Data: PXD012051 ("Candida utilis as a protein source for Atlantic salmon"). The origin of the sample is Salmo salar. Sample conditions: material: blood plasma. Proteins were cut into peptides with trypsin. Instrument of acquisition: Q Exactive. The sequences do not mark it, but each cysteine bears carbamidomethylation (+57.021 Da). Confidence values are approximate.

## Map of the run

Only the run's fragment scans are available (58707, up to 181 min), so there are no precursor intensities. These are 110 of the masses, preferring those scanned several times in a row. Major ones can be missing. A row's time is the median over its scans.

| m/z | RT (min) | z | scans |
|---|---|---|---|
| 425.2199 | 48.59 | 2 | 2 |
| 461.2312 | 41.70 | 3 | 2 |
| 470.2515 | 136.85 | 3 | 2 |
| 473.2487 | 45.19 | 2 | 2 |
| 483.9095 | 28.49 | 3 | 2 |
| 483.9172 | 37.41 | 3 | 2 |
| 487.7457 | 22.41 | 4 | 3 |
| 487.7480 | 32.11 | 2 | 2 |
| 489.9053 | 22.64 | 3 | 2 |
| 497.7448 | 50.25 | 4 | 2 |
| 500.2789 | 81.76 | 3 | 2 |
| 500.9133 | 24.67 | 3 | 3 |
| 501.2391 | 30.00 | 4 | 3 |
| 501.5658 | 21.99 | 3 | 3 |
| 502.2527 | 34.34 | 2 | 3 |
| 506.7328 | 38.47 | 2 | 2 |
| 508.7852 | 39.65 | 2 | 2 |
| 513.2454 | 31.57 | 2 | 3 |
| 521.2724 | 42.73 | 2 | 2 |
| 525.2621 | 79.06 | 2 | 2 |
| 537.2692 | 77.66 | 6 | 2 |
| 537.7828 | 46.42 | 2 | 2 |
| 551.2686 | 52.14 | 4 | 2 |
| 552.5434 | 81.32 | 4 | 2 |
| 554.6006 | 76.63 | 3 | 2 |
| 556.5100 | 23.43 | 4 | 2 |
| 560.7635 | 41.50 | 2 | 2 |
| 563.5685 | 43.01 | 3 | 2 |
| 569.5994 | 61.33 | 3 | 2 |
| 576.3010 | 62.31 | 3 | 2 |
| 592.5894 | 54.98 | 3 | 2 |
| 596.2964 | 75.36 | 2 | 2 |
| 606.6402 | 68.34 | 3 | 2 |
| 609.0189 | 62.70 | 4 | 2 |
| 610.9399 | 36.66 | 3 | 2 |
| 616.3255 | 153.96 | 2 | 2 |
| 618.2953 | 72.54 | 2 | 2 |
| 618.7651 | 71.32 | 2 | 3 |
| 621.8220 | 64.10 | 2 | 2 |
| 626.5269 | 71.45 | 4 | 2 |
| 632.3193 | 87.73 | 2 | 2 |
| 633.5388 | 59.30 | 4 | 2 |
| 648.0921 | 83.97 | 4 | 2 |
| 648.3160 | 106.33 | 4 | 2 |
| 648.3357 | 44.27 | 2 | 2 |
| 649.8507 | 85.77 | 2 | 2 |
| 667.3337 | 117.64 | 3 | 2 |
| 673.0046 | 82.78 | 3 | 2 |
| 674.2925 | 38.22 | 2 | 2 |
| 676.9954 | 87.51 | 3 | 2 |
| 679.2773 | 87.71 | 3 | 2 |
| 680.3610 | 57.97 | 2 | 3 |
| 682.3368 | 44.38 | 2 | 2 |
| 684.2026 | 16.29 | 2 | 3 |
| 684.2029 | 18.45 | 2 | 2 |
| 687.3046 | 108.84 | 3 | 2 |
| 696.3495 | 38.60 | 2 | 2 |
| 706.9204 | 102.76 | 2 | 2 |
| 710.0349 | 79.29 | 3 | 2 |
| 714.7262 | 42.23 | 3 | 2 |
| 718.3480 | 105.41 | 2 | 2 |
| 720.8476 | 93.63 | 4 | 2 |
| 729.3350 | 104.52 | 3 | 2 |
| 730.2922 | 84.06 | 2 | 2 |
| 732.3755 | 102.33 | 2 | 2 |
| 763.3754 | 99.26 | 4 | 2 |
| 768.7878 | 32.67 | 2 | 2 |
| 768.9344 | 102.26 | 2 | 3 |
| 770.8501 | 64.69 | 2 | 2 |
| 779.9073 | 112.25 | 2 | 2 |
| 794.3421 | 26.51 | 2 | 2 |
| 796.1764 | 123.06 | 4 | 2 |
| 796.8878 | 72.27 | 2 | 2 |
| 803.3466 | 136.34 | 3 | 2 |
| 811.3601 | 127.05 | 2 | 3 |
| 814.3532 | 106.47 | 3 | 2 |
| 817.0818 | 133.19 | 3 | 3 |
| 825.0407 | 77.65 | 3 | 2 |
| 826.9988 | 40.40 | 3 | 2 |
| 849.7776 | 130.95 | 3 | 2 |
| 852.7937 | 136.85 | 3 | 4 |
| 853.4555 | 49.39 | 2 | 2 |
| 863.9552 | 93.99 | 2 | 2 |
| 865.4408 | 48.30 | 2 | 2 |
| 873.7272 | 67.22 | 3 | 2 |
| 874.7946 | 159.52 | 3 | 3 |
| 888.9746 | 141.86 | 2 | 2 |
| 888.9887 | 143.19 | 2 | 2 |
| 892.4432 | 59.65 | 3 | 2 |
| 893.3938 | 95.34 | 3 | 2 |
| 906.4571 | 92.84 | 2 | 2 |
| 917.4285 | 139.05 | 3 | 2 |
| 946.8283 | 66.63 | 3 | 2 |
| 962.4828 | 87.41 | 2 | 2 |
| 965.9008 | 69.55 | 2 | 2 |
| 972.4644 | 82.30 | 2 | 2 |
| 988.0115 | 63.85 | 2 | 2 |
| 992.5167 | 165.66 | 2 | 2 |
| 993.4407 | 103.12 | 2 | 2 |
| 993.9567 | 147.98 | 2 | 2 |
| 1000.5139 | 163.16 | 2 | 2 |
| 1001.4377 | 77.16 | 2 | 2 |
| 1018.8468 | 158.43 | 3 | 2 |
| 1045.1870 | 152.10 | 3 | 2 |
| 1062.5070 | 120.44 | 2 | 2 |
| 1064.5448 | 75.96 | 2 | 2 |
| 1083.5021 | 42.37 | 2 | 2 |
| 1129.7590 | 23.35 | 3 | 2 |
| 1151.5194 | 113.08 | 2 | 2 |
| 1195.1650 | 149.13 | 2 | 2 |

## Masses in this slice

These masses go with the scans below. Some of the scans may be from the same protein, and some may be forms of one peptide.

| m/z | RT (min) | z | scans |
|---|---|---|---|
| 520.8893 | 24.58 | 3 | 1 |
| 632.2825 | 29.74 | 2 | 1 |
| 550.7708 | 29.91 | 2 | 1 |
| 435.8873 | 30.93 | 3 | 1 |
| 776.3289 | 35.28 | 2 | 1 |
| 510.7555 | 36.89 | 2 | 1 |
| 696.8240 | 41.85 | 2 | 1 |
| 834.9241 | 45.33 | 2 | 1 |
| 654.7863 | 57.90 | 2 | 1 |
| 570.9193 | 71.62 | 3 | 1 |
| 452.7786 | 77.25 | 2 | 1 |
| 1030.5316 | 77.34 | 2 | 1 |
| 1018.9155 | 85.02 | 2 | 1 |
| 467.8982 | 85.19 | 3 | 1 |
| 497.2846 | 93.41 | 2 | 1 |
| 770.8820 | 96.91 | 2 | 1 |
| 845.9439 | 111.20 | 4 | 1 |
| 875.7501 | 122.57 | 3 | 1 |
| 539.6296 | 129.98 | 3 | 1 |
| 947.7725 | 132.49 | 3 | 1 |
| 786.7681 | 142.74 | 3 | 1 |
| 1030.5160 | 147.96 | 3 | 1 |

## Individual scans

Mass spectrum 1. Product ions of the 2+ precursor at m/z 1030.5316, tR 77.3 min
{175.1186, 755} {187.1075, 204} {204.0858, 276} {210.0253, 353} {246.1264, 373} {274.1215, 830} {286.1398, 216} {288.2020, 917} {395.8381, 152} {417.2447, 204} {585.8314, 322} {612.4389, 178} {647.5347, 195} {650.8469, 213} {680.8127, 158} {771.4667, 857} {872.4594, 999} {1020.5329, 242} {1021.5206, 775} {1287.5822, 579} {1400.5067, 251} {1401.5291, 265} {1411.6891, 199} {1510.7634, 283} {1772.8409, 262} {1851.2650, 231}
Annotated peaks:
- 175.1186: y1
- 187.1075: b2
- 288.2020: y2
- 417.2447: y3
- 585.8314: y9^2+
- 771.4667: y6
- 1287.5822: b11
Interpretation: VSESQVEEQRDLLQELR picked at isotope +2
Est. probability: 90%

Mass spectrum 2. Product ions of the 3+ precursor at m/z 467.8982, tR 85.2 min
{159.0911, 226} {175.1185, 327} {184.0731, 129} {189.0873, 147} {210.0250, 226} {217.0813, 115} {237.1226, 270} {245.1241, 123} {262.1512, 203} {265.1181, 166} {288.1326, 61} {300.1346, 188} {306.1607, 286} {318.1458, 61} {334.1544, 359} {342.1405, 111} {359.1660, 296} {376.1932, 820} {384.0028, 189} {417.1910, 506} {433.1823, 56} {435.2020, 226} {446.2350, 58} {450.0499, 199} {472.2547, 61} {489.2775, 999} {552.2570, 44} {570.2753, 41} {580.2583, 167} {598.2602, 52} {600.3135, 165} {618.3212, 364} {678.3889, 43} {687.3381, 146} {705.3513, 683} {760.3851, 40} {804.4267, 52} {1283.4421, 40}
Annotated peaks:
- 159.0911: imm(W)
- 175.1185: y1
- 189.0873: int. SE-28
- 217.0813: int. SE
- 237.1226: int. TY-28
- 245.1241: y2-17
- 262.1512: y2
- 265.1181: int. TY
- 288.1326: int. WT
- 306.1607: a2
- 334.1544: b2
- 359.1660: y3-17
- 376.1932: y3
- 417.1910: b3-18
- 435.2020: b3
- 472.2547: y4-17
- 489.2775: y4
- 580.2583: b4-18
- 598.2602: b4
- 600.3135: y5-18
- 618.3212: y5
- 687.3381: y6-18
- 705.3513: y6
- 804.4267: y7
Interpretation: FWTYVSEINSR
Est. probability: 99%

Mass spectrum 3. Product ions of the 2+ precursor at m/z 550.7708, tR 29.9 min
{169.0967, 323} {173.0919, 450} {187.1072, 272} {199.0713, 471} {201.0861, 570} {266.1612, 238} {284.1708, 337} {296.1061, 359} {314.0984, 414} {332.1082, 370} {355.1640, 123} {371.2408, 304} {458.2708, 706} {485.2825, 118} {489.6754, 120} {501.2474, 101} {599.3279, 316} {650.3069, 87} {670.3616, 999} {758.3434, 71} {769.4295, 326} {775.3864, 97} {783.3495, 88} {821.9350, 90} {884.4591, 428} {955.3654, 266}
Annotated peaks:
- 199.0713: b2-18
- 314.0984: b3-18
- 332.1082: b3
- 371.2408: y3
- 485.2825: y4
- 599.3279: y5
- 670.3616: y6
- 769.4295: y7
- 884.4591: y8
Interpretation: DTDVANNPVR
Est. probability: 99%

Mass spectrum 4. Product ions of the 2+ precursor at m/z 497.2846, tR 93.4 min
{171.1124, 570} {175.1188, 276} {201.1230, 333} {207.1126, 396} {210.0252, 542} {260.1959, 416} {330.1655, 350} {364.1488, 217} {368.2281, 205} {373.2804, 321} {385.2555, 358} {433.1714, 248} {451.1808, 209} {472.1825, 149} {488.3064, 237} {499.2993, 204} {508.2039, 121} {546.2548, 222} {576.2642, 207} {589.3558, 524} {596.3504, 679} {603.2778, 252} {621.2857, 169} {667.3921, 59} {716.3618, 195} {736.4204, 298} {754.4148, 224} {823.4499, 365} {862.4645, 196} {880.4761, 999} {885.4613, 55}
Annotated peaks:
- 171.1124: b2
- 260.1959: y2
- 330.1655: int. TDL
- 364.1488: int. FTD
- 373.2804: y3
- 451.1808: int. SFTD
- 488.3064: y4
- 589.3558: y5
- 603.2778: b6-18
- 621.2857: b6
- 716.3618: b7-18
- 736.4204: y6
- 823.4499: y7
- 862.4645: y8-18
- 880.4761: y8
Interpretation: LGSFTDLLK
Est. probability: 99%

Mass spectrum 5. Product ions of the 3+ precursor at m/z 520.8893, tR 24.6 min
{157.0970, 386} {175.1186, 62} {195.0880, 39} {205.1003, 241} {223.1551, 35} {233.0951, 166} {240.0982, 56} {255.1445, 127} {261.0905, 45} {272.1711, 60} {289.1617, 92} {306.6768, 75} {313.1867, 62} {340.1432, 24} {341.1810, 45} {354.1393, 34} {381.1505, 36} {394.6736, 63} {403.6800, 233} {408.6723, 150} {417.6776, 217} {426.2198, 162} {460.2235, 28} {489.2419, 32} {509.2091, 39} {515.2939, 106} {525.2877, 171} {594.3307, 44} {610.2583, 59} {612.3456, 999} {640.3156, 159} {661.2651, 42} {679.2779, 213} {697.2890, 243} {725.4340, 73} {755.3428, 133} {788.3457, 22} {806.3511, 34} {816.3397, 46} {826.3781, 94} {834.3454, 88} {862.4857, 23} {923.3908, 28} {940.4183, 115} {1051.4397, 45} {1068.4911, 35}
Annotated peaks:
- 175.1186: y1
- 205.1003: a2
- 233.0951: b2
- 289.1617: y2
- 426.2198: y3
- 525.2877: y4
- 640.3156: y5
- 755.3428: y6
- 826.3781: y7
- 923.3908: y8-17
- 940.4183: y8
Interpretation: TMMEQNADDVHNR
Est. probability: 99%
Further peaks fit a co-eluting peptide: HGGEQTSHIPSGVPR (3+), giving b2 195.0880, y2 272.1711, b4 381.1505, b5 509.2091, y5 515.2939, b6 610.2583, y6 612.3456, b7 697.2890, y7 725.4340, b8 834.3454, y8 862.4857

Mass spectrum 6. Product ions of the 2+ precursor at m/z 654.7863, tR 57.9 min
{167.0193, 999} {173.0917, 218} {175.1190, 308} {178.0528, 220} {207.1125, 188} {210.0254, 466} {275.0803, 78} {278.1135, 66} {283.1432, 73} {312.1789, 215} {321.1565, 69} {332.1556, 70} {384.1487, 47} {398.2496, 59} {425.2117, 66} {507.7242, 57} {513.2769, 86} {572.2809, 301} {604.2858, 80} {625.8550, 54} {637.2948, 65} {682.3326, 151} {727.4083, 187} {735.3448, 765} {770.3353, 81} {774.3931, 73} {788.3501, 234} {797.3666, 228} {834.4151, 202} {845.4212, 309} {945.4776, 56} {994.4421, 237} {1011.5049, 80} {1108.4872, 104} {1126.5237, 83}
Annotated peaks:
- 173.0917: a2
- 175.1190: y1
- 425.2117: y3
- 572.2809: y4
- 735.3448: y5
- 834.4151: y6
- 994.4421: y7
- 1108.4872: y8
Interpretation: AENCVYFYSR
Est. probability: 99%

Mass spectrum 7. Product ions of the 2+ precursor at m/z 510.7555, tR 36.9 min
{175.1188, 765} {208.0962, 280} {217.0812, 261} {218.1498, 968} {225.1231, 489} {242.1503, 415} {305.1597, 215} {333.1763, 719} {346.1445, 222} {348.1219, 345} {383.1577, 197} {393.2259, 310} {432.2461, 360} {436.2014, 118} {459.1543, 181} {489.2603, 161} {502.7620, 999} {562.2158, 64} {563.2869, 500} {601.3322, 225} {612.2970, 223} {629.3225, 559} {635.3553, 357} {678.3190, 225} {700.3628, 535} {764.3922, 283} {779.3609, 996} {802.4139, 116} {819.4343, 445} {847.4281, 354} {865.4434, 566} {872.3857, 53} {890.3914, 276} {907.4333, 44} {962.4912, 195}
Annotated peaks:
- 218.1498: y2
- 225.1231: b2-17
- 242.1503: b2
- 333.1763: y3
- 346.1445: int. DMV
- 348.1219: int. TDM
- 432.2461: y4
- 563.2869: y5
- 678.3190: y6
- 779.3609: y7
- 890.3914: y8-17
Interpretation: LQTDMVDAK
Est. probability: 99%
Further peaks fit a co-eluting peptide: RTELEAFR (2+), giving y1 175.1188, y3 393.2259, b5 629.3225, y5 635.3553, b6 700.3628, y6 764.3922, b7 847.4281, y7 865.4434

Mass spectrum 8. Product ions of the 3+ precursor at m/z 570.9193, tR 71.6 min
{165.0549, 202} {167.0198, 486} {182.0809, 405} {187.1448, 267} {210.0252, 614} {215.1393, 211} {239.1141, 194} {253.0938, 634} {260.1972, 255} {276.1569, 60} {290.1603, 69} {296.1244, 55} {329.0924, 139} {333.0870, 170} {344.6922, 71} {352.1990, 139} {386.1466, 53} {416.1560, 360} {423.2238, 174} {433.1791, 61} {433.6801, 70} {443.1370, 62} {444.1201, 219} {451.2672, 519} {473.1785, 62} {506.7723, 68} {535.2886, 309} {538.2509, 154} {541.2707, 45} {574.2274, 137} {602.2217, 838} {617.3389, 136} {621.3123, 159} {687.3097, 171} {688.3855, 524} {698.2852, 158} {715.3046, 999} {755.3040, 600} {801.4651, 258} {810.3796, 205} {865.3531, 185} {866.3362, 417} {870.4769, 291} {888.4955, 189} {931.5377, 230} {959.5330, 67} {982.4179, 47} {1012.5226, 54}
Annotated peaks:
- 253.0938: b2
- 276.1569: y2
- 333.0870: int. GCD
- 416.1560: b3
- 423.2238: y3
- 433.1791: y7-18^2+
- 473.1785: b4
- 538.2509: y4
- 574.2274: a5
- 602.2217: b5
- 687.3097: a6
- 698.2852: y5
- 715.3046: b6
- 755.3040: y6
- 810.3796: b7-18
- 865.3531: y7-18
- 866.3362: y7-17
Interpretation: DHYGELLQGCDFEK
Est. probability: 99%

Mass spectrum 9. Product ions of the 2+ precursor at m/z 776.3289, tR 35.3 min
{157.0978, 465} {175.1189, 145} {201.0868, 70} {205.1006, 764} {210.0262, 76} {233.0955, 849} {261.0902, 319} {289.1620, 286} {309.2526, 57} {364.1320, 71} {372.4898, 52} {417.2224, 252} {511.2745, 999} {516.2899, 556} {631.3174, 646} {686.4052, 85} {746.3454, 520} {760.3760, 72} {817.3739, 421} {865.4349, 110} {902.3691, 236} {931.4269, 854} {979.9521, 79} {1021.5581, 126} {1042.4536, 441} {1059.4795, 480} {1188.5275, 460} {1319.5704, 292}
Annotated peaks:
- 175.1189: y1
- 205.1006: a2
- 233.0955: b2
- 261.0902: int. ME
- 289.1620: y2
- 364.1320: b3
- 417.2224: y3
- 516.2899: y4
- 631.3174: y5
- 746.3454: y6
- 817.3739: y7
- 931.4269: y8
- 1042.4536: y9-17
- 1059.4795: y9
- 1188.5275: y10
- 1319.5704: y11
Interpretation: TMMEQNADDVQNR
Est. probability: 99%

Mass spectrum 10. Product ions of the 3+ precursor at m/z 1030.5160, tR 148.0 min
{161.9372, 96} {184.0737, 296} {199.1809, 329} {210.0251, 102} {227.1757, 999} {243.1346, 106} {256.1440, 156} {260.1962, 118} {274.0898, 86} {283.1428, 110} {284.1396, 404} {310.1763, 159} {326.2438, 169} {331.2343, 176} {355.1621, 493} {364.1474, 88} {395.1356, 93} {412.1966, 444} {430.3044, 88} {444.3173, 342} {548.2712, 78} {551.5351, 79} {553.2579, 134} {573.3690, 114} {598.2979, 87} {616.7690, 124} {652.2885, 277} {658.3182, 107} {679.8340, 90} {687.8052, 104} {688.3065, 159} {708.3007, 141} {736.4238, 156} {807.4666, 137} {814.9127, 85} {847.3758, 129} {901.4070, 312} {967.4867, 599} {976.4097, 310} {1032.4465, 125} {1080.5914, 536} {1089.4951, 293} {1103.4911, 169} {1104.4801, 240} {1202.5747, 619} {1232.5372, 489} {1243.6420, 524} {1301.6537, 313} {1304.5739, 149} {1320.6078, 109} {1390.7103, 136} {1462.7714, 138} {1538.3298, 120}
Annotated peaks:
- 199.1809: a2
- 227.1757: b2
- 260.1962: y2
- 326.2438: b3
- 331.2343: y3
- 395.1356: int. CAY
- 444.3173: y4
- 573.3690: y5
- 598.2979: int. PYSHI
- 736.4238: y6
- 807.4666: y7
- 814.9127: b15^2+
- 967.4867: y8
- 1080.5914: y9
- 1243.6420: y10
- 1390.7103: y11
Interpretation: LLVPYSHITSDMAEAAFYLCAYELAIK
Est. probability: 99%

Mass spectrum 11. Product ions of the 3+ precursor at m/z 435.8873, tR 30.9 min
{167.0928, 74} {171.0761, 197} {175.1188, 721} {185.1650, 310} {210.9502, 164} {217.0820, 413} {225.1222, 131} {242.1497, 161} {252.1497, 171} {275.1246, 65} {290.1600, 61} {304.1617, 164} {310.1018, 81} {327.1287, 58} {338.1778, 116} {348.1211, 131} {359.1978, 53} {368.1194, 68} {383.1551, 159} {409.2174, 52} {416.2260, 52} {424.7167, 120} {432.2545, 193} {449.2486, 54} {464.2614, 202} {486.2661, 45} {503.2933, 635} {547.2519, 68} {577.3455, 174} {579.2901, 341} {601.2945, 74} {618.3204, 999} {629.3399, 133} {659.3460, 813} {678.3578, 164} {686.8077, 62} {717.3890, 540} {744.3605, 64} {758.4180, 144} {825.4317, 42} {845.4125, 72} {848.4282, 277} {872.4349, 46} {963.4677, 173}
Against scan 7, this peptide measures about 285.14 Da heavier. Shared peaks include scan 7's b2. Moved by the same mass: that scan's y2 to 503.2933 (y4 here), y3 to 618.3204 (y5 here), y4 to 717.3890 (y6 here), y5 to 848.4282 (y7 here).
Annotated peaks:
- 175.1188: y1
- 217.0820: int. TD
- 225.1222: b2-17
- 242.1497: b2
- 252.1497: y4^2+
- 304.1617: y2
- 348.1211: int. TDM
- 359.1978: y6^2+
- 424.7167: y7^2+
- 432.2545: y3
- 486.2661: y4-17
- 503.2933: y4
- 601.2945: y5-17
- 618.3204: y5
- 717.3890: y6
- 848.4282: y7
Interpretation: LQTDMVDAKER
Est. probability: 99%

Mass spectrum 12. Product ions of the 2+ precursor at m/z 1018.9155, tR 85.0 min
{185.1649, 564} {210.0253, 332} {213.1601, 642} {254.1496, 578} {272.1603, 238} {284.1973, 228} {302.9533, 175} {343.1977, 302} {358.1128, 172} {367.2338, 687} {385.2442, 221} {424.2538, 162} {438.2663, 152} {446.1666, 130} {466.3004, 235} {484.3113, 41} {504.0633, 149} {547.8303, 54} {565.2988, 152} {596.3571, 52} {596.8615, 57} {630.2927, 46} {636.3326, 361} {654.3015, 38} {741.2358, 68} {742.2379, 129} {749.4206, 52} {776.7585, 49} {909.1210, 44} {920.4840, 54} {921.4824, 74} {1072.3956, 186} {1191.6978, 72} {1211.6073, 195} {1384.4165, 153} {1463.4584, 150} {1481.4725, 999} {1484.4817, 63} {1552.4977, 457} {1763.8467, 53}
Annotated peaks: none made
Interpretation: no peptide assigned

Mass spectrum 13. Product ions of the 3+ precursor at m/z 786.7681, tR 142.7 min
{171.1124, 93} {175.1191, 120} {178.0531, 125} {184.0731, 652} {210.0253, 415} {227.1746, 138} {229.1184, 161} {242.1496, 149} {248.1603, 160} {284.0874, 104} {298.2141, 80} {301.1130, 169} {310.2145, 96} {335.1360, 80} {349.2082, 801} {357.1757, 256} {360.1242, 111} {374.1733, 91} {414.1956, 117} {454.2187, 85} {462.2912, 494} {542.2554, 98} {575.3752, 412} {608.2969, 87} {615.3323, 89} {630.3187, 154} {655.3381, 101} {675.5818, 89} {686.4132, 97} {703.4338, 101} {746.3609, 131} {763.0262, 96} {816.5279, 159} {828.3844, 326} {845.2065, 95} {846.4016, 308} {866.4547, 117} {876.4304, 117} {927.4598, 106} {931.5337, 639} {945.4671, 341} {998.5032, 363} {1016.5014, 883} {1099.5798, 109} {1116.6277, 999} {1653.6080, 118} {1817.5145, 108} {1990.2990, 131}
Annotated peaks:
- 171.1124: b2
- 227.1746: int. LL
- 229.1184: int. DL
- 242.1496: int. LQ
- 248.1603: y2
- 298.2141: int. ALL
- 301.1130: int. GQD
- 349.2082: y3
- 357.1757: int. QDL
- 414.1956: int. LGQD
- 462.2912: y4
- 575.3752: y5
- 630.3187: b6
- 686.4132: y6-17
- 703.4338: y6
- 828.3844: b8-18
- 846.4016: b8
- 927.4598: b9-18
- 931.5337: y8
- 945.4671: b9
- 998.5032: b10-18
- 1016.5014: b10
- 1116.6277: y10
Interpretation: LGPYAQDTVALLGQDLQLLTTK
Est. probability: 99%

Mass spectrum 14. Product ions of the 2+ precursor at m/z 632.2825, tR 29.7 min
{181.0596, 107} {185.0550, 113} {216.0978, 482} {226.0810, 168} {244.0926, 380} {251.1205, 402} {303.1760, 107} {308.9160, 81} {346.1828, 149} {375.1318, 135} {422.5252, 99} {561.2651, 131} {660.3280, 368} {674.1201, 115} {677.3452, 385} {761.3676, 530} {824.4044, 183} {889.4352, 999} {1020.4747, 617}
Annotated peaks:
- 216.0978: a2
- 226.0810: b2-18
- 244.0926: b2
- 303.1760: y2
- 375.1318: b3
- 561.2651: y4
- 660.3280: y5
- 889.4352: y8
- 1020.4747: y9
Interpretation: NEMGATVEEQR
Est. probability: 99%

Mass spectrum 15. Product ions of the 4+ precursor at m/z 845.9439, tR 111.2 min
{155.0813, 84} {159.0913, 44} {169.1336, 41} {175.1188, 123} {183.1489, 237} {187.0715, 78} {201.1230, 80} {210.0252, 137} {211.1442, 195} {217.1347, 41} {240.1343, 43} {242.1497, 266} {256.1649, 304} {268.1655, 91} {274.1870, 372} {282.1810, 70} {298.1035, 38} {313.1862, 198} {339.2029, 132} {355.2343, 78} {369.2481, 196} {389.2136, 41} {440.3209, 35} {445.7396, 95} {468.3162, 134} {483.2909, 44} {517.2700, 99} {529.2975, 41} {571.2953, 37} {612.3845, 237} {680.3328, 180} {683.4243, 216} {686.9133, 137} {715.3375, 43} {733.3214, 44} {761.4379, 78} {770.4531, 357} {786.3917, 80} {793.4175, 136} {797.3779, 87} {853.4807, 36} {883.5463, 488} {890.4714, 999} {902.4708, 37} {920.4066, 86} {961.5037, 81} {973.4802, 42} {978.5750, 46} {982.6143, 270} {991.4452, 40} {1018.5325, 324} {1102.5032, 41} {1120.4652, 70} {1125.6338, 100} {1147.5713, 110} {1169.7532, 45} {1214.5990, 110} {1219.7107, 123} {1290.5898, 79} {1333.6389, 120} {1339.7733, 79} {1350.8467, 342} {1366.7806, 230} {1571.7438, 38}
Annotated peaks:
- 175.1188: y1
- 242.1497: b2
- 268.1655: int. PGL
- 274.1870: y2
- 282.1810: int. PLA
- 313.1862: b3
- 339.2029: int. PGLA
- 389.2136: y3
- 445.7396: y7^2+
- 517.2700: y4
- 680.3328: y5
- 793.4175: y6
- 890.4714: y7
- 961.5037: y8
- 1018.5325: y9
- 1147.5713: y10
- 1219.7107: b11
- 1333.6389: y12
- 1366.7806: b12
Interpretation: LQALLNERPLAFPGLATNQGEEGAPLYQDVR
Est. probability: 99%

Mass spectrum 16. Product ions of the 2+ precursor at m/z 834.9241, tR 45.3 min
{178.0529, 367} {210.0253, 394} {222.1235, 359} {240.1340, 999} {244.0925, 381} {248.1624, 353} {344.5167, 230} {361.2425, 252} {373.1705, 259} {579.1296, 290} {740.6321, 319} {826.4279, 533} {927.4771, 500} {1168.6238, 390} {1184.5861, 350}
Annotated peaks:
- 240.1340: b2-18
- 244.0925: int. DQ
- 248.1624: y2
- 361.2425: y3
- 373.1705: b3
- 826.4279: y7
- 927.4771: y8
- 1168.6238: y10
Interpretation: EKDQLQTSYNTLTK
Est. probability: 90%

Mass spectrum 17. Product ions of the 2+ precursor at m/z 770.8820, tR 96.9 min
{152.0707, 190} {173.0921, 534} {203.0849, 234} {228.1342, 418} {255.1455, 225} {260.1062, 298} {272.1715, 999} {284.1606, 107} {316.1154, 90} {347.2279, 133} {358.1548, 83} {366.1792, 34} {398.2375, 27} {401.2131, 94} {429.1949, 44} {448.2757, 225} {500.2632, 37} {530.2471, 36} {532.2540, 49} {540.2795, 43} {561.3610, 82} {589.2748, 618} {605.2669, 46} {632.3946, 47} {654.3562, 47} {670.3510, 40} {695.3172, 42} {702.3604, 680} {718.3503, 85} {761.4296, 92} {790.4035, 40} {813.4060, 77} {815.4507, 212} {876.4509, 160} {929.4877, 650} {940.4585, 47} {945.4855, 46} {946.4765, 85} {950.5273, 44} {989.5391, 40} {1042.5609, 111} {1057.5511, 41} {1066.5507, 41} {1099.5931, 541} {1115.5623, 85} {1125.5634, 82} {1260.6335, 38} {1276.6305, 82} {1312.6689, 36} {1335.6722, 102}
Annotated peaks: none made
Interpretation: no confident match

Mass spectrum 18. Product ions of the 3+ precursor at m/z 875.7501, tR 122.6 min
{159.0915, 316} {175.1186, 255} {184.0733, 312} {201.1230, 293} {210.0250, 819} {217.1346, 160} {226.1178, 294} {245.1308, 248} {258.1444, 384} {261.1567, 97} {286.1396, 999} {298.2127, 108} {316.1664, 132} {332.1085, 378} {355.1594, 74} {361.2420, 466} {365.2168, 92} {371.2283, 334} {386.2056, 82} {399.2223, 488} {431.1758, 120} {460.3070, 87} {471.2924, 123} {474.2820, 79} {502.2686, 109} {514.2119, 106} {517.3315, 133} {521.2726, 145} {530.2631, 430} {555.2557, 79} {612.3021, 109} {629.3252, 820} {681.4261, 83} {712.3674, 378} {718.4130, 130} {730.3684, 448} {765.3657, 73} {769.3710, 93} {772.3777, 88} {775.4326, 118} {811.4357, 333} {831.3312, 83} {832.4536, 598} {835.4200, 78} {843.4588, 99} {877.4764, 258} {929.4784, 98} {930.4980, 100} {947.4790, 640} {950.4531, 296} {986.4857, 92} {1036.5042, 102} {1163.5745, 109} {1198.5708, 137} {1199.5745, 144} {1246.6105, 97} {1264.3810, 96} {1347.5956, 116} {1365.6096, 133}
Annotated peaks:
- 201.1230: int. VT
- 217.1346: int. LM-28
- 245.1308: int. LM
- 258.1444: a3
- 286.1396: b3
- 332.1085: int. TDD
- 361.2420: y3
- 371.2283: a4
- 399.2223: b4
- 431.1758: int. VTDD
- 460.3070: y4
- 502.2686: a5
- 517.3315: y5
- 530.2631: b5
- 612.3021: b6-17
- 629.3252: b6
- 712.3674: b7-18
- 718.4130: y7
- 730.3684: b7
- 775.4326: y8
- 811.4357: b8-18
- 832.4536: y9
- 929.4784: y10-18
- 930.4980: b9
- 947.4790: y10
- 1163.5745: y12
- 1246.6105: y25-17^2+
- 1347.5956: y14-18
- 1365.6096: y14
Interpretation: N(deam)GLLMVTVTDDVSDSEDGGSNGVTLK picked at isotope +1
Est. probability: 90%

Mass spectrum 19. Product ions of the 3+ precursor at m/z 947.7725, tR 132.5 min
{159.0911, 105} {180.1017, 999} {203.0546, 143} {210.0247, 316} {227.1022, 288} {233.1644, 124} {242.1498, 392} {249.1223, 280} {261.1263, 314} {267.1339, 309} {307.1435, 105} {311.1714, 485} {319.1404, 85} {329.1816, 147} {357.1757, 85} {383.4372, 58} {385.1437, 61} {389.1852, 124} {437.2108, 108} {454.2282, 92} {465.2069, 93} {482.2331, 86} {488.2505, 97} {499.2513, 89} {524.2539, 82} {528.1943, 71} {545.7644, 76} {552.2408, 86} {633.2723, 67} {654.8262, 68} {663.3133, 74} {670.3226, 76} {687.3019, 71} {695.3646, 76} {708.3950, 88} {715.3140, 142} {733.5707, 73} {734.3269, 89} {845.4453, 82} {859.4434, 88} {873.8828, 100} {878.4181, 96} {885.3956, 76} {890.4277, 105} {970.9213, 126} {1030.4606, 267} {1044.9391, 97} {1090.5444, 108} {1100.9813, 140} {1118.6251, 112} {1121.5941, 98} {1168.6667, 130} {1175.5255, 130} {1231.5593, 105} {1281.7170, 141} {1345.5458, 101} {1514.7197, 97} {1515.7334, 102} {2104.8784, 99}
Annotated peaks:
- 249.1223: y2-18
- 261.1263: b2
- 267.1339: y2
- 389.1852: b4
- 488.2505: b5-64
- 524.2539: a5
- 552.2408: b5
- 715.3140: b6
- 1100.9813: b19^2+
Interpretation: LM(ox)AGYYIFDDNNHHSTFTGFLLFT picked at isotope +1
Est. probability: 85%

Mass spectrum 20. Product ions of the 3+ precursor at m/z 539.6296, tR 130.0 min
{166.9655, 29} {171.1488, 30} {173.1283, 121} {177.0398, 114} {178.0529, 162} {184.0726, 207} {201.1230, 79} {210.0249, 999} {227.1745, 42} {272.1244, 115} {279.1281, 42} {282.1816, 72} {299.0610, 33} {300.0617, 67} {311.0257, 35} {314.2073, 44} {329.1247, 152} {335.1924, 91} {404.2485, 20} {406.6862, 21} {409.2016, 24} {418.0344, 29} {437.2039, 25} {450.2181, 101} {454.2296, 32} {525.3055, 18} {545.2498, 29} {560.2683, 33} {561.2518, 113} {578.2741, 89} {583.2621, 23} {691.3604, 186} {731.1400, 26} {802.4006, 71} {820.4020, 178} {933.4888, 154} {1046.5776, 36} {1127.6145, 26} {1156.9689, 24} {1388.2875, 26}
Annotated peaks: none made
Interpretation: not identified

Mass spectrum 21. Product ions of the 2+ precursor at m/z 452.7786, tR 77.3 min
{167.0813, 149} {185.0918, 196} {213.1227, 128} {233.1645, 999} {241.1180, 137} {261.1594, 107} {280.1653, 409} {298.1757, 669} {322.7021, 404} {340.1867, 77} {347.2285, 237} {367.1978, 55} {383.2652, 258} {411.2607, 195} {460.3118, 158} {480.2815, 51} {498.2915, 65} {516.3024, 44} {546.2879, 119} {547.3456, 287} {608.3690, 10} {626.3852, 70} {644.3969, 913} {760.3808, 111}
Annotated peaks:
- 167.0813: int. PS-18
- 185.0918: int. PS
- 233.1645: a2
- 261.1594: b2
- 280.1653: int. PSL-18
- 298.1757: int. PSL
- 322.7021: y6^2+
- 347.2285: y3
- 411.2607: int. PSLI
- 460.3118: y4
- 498.2915: int. PSLIS
- 547.3456: y5
- 626.3852: y6-18
- 644.3969: y6
Interpretation: LFPSLISK
Est. probability: 99%

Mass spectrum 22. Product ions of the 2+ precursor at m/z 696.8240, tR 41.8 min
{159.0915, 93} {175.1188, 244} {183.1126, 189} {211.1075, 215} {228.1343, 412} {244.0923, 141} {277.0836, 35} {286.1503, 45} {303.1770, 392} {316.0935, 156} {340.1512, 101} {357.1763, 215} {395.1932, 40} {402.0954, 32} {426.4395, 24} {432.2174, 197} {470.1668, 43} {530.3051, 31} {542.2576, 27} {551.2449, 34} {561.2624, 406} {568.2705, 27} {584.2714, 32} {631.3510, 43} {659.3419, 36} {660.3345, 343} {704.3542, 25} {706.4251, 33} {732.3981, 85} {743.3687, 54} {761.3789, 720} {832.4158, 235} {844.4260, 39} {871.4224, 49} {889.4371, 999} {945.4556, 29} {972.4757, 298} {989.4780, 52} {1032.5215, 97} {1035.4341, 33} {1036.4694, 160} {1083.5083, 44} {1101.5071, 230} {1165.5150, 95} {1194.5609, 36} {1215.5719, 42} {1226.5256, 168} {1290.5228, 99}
Against scan 14, the neutral mass is about 129.08 Da heavier. The peaks in common include scan 14's y2, y4, y5 and y8.
Annotated peaks:
- 175.1188: y1
- 211.1075: b2-17
- 228.1343: b2
- 244.0923: int. NE
- 277.0836: int. EM(ox)
- 286.1503: y2-17
- 303.1770: y2
- 340.1512: b3-17
- 357.1763: b3
- 432.2174: y3
- 561.2624: y4
- 568.2705: b6-64
- 660.3345: y5
- 743.3687: y6-18
- 761.3789: y6
- 832.4158: y7
- 871.4224: y8-18
- 889.4371: y8
- 972.4757: y9-64
- 1036.4694: y9
- 1165.5150: y10
Interpretation: LNEM(ox)GATVEEQR
Est. probability: 99%

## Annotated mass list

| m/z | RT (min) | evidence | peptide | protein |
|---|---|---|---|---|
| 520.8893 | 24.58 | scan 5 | TMMEQNADDVHNR | a variant or close relative of apoeb |
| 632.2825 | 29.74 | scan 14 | NEMGATVEEQR | Heavy metal-binding protein HIP isoform X1 (A0ABM3F4X4) |
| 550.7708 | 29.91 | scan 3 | DTDVANNPVR | Cadherin-11 (A0A1S3KTK4) |
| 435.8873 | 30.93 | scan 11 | LQTDMVDAKER | apoeb |
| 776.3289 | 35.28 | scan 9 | TMMEQNADDVQNR | apoeb |
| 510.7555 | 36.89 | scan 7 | LQTDMVDAK | apoeb |
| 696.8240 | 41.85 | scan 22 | LNEM(ox)GATVEEQR | Heavy metal-binding protein HIP isoform X1 (A0ABM3F4X4) |
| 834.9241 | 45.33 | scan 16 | EKDQLQTSYNTLTK | C-type lectin domain family 4 member M isoform X1 (A0ABM3EGV6) |
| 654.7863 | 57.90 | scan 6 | AENCVYFYSR | C-type lectin domain family 4 member M isoform X1 (A0ABM3EGV6) |
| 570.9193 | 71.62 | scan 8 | DHYGELLQGCDFEK | Multiple inositol polyphosphate phosphatase 1 (A0A1S3N460) |
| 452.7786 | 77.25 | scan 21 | LFPSLISK | Multiple inositol polyphosphate phosphatase 1 (A0A1S3N460) |
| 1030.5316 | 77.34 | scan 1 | VSESQVEEQRDLLQELR picked at isotope +2 | Heavy metal-binding protein HIP isoform X1 (A0ABM3F4X4) |
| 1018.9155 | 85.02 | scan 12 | no label | - |
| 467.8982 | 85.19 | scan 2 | FWTYVSEINSR | apoeb |
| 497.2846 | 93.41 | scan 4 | LGSFTDLLK | apoeb |
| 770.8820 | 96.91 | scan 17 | no label | - |
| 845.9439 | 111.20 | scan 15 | LQALLNERPLAFPGLATNQGEEGAPLYQDVR | Multiple inositol polyphosphate phosphatase 1 (A0A1S3N460) |
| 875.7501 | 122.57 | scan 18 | N(deam)GLLMVTVTDDVSDSEDGGSNGVTLK picked at isotope +1 | Heavy metal-binding protein HIP isoform X1 (A0ABM3F4X4) |
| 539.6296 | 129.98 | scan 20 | no label | - |
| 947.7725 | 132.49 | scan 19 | LM(ox)AGYYIFDDNNHHSTFTGFLLFT picked at isotope +1 | Heavy metal-binding protein HIP isoform X1 (A0ABM3F4X4) |
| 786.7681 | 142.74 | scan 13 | LGPYAQDTVALLGQDLQLLTTK | apoeb |
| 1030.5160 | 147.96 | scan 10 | LLVPYSHITSDMAEAAFYLCAYELAIK | Multiple inositol polyphosphate phosphatase 1 (A0A1S3N460) |

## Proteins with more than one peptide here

- Scans 1, 14, 18, 19 and 22: 5 peptides of Heavy metal-binding protein HIP isoform X1 (LOC123743801, A0ABM3F4X4). These scans cover residues 39-55, 65-76, 209-234 and 245-268 of its 268 residues.
- Scans 2, 4, 5, 7, 9, 11 and 13: 7 peptides of Apolipoprotein Eb (apoeb, A0A1S3N6Y0) or of its close relatives.
- Scans 6 and 16: 2 peptides of C-type lectin domain family 4 member M isoform X1 (LOC123741583, A0ABM3EGV6). These scans cover residues 223-236 and 392-401 of its 423 residues.
- Scans 8, 10, 15 and 21: 4 peptides of Multiple inositol polyphosphate phosphatase 1 (LOC106577007, A0A1S3N460). These scans cover residues 151-158, 250-276 and 415-459 of its 467 residues.